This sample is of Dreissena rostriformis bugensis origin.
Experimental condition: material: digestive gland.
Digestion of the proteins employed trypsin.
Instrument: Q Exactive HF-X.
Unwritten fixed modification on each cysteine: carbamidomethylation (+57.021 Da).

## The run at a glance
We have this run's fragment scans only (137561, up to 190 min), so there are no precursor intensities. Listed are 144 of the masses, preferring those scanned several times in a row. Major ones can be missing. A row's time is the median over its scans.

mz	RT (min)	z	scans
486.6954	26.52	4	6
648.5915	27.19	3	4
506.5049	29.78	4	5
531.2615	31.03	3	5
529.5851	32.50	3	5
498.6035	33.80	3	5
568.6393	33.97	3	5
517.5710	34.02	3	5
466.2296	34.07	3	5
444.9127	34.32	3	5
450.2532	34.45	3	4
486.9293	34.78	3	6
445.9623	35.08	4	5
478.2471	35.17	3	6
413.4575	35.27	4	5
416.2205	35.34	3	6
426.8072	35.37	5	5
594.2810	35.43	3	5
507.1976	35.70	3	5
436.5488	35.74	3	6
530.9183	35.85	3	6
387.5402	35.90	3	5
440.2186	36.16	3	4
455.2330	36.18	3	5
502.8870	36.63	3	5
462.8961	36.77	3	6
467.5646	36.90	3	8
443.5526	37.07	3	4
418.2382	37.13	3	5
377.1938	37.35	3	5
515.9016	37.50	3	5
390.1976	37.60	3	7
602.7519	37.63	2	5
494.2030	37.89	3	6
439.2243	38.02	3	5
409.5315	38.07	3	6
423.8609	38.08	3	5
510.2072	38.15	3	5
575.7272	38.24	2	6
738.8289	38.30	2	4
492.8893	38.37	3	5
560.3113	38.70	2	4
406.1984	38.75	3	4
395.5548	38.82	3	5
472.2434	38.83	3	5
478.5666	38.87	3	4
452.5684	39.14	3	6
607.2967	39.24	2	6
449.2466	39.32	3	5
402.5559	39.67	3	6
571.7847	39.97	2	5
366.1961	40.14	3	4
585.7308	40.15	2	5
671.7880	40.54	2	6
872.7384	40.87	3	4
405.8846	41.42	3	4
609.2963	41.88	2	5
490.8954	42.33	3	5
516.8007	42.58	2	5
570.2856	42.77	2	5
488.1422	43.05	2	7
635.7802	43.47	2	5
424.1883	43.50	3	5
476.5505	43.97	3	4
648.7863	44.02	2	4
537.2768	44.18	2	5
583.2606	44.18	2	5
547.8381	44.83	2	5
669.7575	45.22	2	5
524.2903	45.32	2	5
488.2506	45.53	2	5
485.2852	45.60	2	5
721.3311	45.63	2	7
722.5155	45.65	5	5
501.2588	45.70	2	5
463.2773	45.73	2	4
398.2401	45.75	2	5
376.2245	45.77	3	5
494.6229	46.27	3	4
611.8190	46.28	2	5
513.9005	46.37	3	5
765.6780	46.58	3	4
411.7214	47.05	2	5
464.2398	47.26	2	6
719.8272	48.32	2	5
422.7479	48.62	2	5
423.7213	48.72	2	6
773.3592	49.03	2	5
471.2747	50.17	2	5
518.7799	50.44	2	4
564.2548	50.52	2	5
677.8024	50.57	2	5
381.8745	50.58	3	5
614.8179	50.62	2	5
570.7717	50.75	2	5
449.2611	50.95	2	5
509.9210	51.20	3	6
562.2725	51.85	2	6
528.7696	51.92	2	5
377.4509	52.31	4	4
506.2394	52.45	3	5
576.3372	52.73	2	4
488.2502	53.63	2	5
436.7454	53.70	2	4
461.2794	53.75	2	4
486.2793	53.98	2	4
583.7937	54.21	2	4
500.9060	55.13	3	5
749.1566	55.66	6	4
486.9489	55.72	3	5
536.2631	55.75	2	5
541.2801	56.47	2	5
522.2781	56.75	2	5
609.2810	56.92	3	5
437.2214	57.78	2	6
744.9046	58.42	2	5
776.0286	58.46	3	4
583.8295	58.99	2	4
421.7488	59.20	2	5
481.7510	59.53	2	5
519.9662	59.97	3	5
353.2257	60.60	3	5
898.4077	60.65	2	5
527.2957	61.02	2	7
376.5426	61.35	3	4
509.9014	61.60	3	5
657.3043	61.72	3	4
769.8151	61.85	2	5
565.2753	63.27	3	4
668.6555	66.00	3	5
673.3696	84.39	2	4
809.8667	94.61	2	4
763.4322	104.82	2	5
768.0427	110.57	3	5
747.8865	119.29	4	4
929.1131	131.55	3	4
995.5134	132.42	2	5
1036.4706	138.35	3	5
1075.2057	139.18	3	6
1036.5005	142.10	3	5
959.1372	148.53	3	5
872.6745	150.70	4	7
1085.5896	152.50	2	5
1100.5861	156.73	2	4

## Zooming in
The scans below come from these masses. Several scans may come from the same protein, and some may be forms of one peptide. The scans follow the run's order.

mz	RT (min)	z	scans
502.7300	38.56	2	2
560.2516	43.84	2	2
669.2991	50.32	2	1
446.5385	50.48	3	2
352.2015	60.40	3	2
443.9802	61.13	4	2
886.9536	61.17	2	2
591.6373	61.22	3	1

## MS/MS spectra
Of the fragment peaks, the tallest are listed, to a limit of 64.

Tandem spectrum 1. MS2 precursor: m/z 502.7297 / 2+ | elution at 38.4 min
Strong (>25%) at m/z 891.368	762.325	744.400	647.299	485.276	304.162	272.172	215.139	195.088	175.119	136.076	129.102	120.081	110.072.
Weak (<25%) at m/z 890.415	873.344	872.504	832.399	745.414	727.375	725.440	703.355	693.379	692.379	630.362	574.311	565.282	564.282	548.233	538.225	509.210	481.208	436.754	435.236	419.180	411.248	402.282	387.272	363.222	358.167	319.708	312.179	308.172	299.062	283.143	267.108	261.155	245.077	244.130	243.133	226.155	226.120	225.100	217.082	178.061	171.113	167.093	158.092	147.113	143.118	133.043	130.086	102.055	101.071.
Candidates, best first: {"IEDVEDER": "almost certain, 99%"}
Source protein: Tetratricopeptide SHNi-TPR domain-containing protein (DPMN_192605, A0A9D3Y3S3, Dreissena polymorpha)
Peak identities: imm(E) at 102.055; y1-NH3 at 158.092; y1 at 175.119; a2 at 215.139; b2 at 243.133; y2 at 304.162; y4 at 548.233; y5 at 647.299; y6 at 762.325; y7 at 891.368

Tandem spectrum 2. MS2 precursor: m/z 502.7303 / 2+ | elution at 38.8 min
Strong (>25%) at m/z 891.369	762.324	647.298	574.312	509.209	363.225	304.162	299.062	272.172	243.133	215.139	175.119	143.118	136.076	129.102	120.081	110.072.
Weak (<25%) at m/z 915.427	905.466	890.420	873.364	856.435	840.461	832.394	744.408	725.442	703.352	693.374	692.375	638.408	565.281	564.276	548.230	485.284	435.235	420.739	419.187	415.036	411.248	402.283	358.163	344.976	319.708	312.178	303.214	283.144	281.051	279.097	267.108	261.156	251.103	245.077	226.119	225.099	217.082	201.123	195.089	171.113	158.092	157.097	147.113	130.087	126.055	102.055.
The same precursor as scan 1 and at about the same time. Shared peaks include that scan's b2, y1, y2, y4, y5, y6 and y7.
Candidates, best first: {"IEDVEDER": "almost certain, 99%"}
Source protein: Tetratricopeptide SHNi-TPR domain-containing protein (DPMN_192605, A0A9D3Y3S3, Dreissena polymorpha)
Peak identities: imm(E) at 102.055; y1-NH3 at 158.092; y1 at 175.119; a2 at 215.139; b2 at 243.133; y2 at 304.162; b3 at 358.163; y3 at 419.187; y4 at 548.230; y5 at 647.298; y6 at 762.324; y7-H2O at 873.364; y7 at 891.369

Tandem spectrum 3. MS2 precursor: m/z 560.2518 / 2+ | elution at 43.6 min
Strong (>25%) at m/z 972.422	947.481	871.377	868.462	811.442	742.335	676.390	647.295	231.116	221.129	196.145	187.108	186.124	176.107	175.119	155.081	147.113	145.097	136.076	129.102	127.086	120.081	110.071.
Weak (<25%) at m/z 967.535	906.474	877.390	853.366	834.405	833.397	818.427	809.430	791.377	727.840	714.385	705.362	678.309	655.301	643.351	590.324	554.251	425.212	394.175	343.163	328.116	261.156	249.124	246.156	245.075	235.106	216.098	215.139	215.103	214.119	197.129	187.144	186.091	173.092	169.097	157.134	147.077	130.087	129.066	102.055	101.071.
Candidates, best first: {"FTESTESYR": "almost certain, 99%"}
Source protein: Tetratricopeptide SHNi-TPR domain-containing protein (DPMN_192605, A0A9D3Y3S3, Dreissena polymorpha)
Peak identities: imm(E) at 102.055; imm(F) at 120.081; imm(Y) at 136.076; y1 at 175.119; a2 at 221.129; b2 at 249.124; y3 at 425.212; y4 at 554.251; y5 at 655.301; y6 at 742.335; y7-H2O at 853.366; y7 at 871.377; y8 at 972.422

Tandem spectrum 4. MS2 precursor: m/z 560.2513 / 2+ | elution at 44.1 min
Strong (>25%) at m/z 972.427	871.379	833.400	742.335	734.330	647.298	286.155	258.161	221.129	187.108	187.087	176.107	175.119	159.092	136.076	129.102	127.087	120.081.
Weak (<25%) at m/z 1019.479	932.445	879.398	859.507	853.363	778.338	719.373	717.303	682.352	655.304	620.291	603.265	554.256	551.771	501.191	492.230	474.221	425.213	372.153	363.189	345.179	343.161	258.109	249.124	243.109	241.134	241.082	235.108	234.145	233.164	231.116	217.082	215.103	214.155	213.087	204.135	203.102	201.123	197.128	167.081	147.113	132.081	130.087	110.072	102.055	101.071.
The same precursor as scan 3. Recurring here: scan 3's b2, y1, y3, y4, y5, y6, y7 and y8.
Candidates, best first: {"FTESTESYR": "almost certain, 99%"}
Source protein: Tetratricopeptide SHNi-TPR domain-containing protein (DPMN_192605, A0A9D3Y3S3, Dreissena polymorpha)
Peak identities: imm(E) at 102.055; imm(F) at 120.081; imm(Y) at 136.076; y1 at 175.119; a2 at 221.129; b2-H2O at 231.116; b2 at 249.124; y3 at 425.213; y4 at 554.256; y5 at 655.304; y6 at 742.335; y7-H2O at 853.363; y7 at 871.379; y8 at 972.427

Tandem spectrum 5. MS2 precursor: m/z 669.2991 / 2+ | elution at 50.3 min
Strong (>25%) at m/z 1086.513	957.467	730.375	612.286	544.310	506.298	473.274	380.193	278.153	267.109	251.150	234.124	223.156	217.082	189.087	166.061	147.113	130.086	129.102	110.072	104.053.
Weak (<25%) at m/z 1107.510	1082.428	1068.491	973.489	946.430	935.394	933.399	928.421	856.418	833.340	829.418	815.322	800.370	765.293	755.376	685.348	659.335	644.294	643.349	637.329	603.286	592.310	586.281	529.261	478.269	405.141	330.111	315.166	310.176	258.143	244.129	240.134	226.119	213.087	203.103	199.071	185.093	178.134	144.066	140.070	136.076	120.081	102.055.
Candidates, best first: {"ETSDFDHPVYK": "highly likely, 90%"}
Source protein: Tetratricopeptide SHNi-TPR domain-containing protein (DPMN_192605, A0A9D3Y3S3, Dreissena polymorpha)
Peak identities: a1 at 102.055; imm(H) at 110.072; imm(F) at 120.081; y1-H2O at 129.102; y1-NH3 at 130.086; imm(Y) at 136.076; y1 at 147.113; a2 at 203.103; b2-H2O at 213.087; y2 at 310.176; y4 at 506.298; y9 at 1107.510

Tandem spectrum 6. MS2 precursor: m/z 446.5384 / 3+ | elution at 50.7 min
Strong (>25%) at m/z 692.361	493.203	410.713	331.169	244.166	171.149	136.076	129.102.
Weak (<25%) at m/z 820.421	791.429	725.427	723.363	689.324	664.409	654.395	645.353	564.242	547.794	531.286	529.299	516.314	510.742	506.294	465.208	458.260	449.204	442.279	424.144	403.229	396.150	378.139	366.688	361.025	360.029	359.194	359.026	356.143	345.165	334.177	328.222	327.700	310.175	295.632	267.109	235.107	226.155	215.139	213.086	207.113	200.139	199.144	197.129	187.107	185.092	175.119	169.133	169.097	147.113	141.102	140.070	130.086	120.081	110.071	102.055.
The same neutral mass as scan 5, in a different charge state and at about the same time. Shared peaks include scan 5's y1, y2 and y4.
Candidates, best first: {"ETSDFDHPVYK": "highly likely, 90%"}
Source protein: Tetratricopeptide SHNi-TPR domain-containing protein (DPMN_192605, A0A9D3Y3S3, Dreissena polymorpha)
Peak identities: a1 at 102.055; imm(H) at 110.071; imm(F) at 120.081; y1-H2O at 129.102; y1-NH3 at 130.086; imm(Y) at 136.076; y1 at 147.113; b2-H2O at 213.086; y2 at 310.175; y4 at 506.294; y8++ at 510.742

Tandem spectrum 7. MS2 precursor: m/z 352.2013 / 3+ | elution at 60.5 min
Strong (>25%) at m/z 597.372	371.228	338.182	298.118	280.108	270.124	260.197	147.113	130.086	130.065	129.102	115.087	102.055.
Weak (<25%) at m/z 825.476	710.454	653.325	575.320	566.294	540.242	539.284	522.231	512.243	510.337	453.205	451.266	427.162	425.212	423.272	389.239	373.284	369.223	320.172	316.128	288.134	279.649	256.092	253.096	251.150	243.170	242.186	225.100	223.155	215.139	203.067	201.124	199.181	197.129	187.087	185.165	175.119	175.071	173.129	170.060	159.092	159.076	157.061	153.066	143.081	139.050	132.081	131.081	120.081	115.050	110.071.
Candidates, best first: {"AASDISHLIK": "almost certain, 99%"}
Source protein: Tetratricopeptide SHNi-TPR domain-containing protein (DPMN_192605, A0A9D3Y3S3, Dreissena polymorpha)
Peak identities: imm(H) at 110.071; a2 at 115.087; y1-H2O at 129.102; y1-NH3 at 130.086; b2 at 143.081; y1 at 147.113; y2-H2O at 242.186; y2-NH3 at 243.170; y2 at 260.197; int. ISH-H2O at 320.172; int. ISH at 338.182; y3 at 373.284; int. ISHL at 451.266; int. DISH at 453.205; y4 at 510.337; y5 at 597.372; y6 at 710.454; y7 at 825.476

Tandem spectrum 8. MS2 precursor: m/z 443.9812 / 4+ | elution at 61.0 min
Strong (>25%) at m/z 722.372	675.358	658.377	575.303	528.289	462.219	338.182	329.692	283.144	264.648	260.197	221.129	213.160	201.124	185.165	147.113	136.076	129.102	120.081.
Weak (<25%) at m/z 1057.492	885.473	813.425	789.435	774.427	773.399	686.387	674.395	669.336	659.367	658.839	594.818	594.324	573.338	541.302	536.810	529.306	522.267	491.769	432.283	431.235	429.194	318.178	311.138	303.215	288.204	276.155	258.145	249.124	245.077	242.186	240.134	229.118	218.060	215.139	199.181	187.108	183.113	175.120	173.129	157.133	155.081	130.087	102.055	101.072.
Candidates, best first: {"IEDVEDERKNLGDLK": "highly likely, 90%"}
Source protein: Tetratricopeptide SHNi-TPR domain-containing protein (DPMN_192605, A0A9D3Y3S3, Dreissena polymorpha)
Peak identities: imm(E) at 102.055; y1-H2O at 129.102; y1-NH3 at 130.087; y1 at 147.113; a2 at 215.139; y2-H2O at 242.186; y2 at 260.197; y9-NH3++ at 528.289; y9++ at 536.810; y10++ at 594.324; y11++ at 658.839; y6 at 659.367

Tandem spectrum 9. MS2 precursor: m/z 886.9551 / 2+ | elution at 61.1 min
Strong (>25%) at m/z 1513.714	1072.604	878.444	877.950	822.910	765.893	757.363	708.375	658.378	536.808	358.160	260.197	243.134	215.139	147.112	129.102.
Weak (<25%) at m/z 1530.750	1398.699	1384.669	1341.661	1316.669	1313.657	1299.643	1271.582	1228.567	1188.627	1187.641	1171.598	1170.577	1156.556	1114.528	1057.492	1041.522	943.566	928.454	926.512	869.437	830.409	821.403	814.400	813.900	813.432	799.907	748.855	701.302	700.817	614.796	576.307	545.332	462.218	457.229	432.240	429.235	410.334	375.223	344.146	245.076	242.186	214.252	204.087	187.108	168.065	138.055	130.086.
The same neutral mass as scan 8, in a different charge state and at about the same time. Recurring here: scan 8's y1, y2 and y9++.
Candidates, best first: {"IEDVEDERKNLGDLK": "almost certain, 99%"}
Source protein: Tetratricopeptide SHNi-TPR domain-containing protein (DPMN_192605, A0A9D3Y3S3, Dreissena polymorpha)
Peak identities: y1-H2O at 129.102; y1-NH3 at 130.086; y1 at 147.112; a2 at 215.139; y2-H2O at 242.186; b2 at 243.134; int. ED at 245.076; y2 at 260.197; int. EDV at 344.146; b3 at 358.160; y3 at 375.223; a4 at 429.235; y4 at 432.240; b4 at 457.229; y9++ at 536.808; y5 at 545.332; b10++ at 614.796; b6 at 701.302; y12++ at 708.375; b13-NH3++ at 748.855; b13++ at 757.363; y13++ at 765.893; b14++ at 813.900; b14++ isotope at 814.400; y14-H2O++ at 821.403; y14++ at 830.409; precursor-H2O++ at 877.950; precursor-NH3++ at 878.444; y8 at 943.566; y9 at 1072.604; b9 at 1114.528; y10 at 1187.641; b10 at 1228.567; y11-NH3 at 1299.643; y11 at 1316.669; b11 at 1341.661; b12 at 1398.699; b13 at 1513.714; y13 at 1530.750

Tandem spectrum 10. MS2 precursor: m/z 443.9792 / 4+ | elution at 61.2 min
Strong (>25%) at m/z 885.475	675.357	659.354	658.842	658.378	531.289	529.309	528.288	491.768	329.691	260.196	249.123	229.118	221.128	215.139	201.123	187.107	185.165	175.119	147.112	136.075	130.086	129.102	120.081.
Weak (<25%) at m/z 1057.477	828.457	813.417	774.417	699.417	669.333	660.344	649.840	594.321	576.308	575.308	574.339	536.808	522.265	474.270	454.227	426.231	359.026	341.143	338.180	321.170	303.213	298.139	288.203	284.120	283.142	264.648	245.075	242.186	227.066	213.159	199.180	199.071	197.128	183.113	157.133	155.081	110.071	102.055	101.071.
The same neutral mass as scan 9, at another charge and at about the same time. Recurring here: scan 9's y1, y2 and y9++.
Candidates, best first: {"IEDVEDERKNLGDLK": "highly likely, 90%"}
Source protein: Tetratricopeptide SHNi-TPR domain-containing protein (DPMN_192605, A0A9D3Y3S3, Dreissena polymorpha)
Peak identities: imm(E) at 102.055; y1-H2O at 129.102; y1-NH3 at 130.086; y1 at 147.112; a2 at 215.139; y2-H2O at 242.186; y2 at 260.196; y9++ at 536.808; y10++ at 594.321; y11-H2O++ at 649.840; y11++ at 658.842

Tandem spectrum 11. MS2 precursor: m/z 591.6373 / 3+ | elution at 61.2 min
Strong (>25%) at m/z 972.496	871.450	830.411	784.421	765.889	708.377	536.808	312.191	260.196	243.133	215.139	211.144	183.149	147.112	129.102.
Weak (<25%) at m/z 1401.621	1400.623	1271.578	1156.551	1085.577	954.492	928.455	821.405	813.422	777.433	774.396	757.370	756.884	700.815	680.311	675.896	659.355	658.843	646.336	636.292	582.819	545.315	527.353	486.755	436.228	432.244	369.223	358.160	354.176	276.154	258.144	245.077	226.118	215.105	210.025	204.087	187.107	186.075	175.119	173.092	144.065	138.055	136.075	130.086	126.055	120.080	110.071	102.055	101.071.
The same neutral mass as scan 10, in a different charge state and at about the same time. Shared peaks include that scan's y1, y2, y9++ and y11++.
Candidates, best first: {"IEDVEDERKNLGDLK": "almost certain, 99%"}
Source protein: Tetratricopeptide SHNi-TPR domain-containing protein (DPMN_192605, A0A9D3Y3S3, Dreissena polymorpha)
Peak identities: imm(E) at 102.055; y1-H2O at 129.102; y1-NH3 at 130.086; y1 at 147.112; a2 at 215.139; b2 at 243.133; y2 at 260.196; b3 at 358.160; y4 at 432.244; y9++ at 536.808; y11++ at 658.843; y12++ at 708.377; y13-H2O++ at 756.884; y13++ at 765.889; y14-H2O++ at 821.405; y14++ at 830.411

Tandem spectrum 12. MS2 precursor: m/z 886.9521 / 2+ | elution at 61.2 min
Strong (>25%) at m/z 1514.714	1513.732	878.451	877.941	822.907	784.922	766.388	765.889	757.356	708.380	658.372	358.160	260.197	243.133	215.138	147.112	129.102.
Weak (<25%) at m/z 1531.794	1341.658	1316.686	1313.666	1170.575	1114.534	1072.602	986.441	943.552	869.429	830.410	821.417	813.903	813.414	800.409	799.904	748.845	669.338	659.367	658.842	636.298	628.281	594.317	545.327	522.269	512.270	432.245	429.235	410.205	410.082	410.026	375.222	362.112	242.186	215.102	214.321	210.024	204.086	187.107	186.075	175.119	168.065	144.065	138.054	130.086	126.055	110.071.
The same neutral mass as scan 11, in a different charge state and at about the same time. Shared peaks include scan 11's b3, y1, y2, y4, y11++, y12++, y13++ and y14++.
Candidates, best first: {"IEDVEDERKNLGDLK": "almost certain, 99%"}
Source protein: Tetratricopeptide SHNi-TPR domain-containing protein (DPMN_192605, A0A9D3Y3S3, Dreissena polymorpha)
Peak identities: y1-H2O at 129.102; y1-NH3 at 130.086; y1 at 147.112; int. DV-CO at 187.107; int. DV at 215.102; a2 at 215.138; y2-H2O at 242.186; b2 at 243.133; y2 at 260.197; b3 at 358.160; y3 at 375.222; y4 at 432.245; y5 at 545.327; y10++ at 594.317; y11++ at 658.842; y6 at 659.367; y12++ at 708.380; b13-NH3++ at 748.845; b13++ at 757.356; y13++ at 765.889; y13++ isotope at 766.388; b14++ at 813.903; y14++ at 830.410; precursor-H2O++ at 877.941; b8 at 986.441; y9 at 1072.602; b9 at 1114.534; a11 at 1313.666; y11 at 1316.686; b11 at 1341.658

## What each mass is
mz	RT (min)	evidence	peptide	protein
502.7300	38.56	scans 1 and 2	IEDVEDER	Tetratricopeptide SHNi-TPR domain-containing protein (A0A9D3Y3S3)
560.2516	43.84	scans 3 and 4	FTESTESYR	Tetratricopeptide SHNi-TPR domain-containing protein (A0A9D3Y3S3)
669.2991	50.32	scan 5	ETSDFDHPVYK	Tetratricopeptide SHNi-TPR domain-containing protein (A0A9D3Y3S3)
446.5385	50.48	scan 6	ETSDFDHPVYK	Tetratricopeptide SHNi-TPR domain-containing protein (A0A9D3Y3S3)
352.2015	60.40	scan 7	AASDISHLIK	Tetratricopeptide SHNi-TPR domain-containing protein (A0A9D3Y3S3)
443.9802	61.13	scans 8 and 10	IEDVEDERKNLGDLK	Tetratricopeptide SHNi-TPR domain-containing protein (A0A9D3Y3S3)
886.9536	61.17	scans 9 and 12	IEDVEDERKNLGDLK	Tetratricopeptide SHNi-TPR domain-containing protein (A0A9D3Y3S3)
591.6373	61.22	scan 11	IEDVEDERKNLGDLK	Tetratricopeptide SHNi-TPR domain-containing protein (A0A9D3Y3S3)

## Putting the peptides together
- Scans 1, 2, 3, 4, 5, 6, 7, 8, 9, 10, 11 and 12: 5 peptides of Tetratricopeptide SHNi-TPR domain-containing protein (DPMN_192605, A0A9D3Y3S3, Dreissena polymorpha). These scans cover residues 497-505, 531-541, 560-574 and 607-616 of its 663 residues.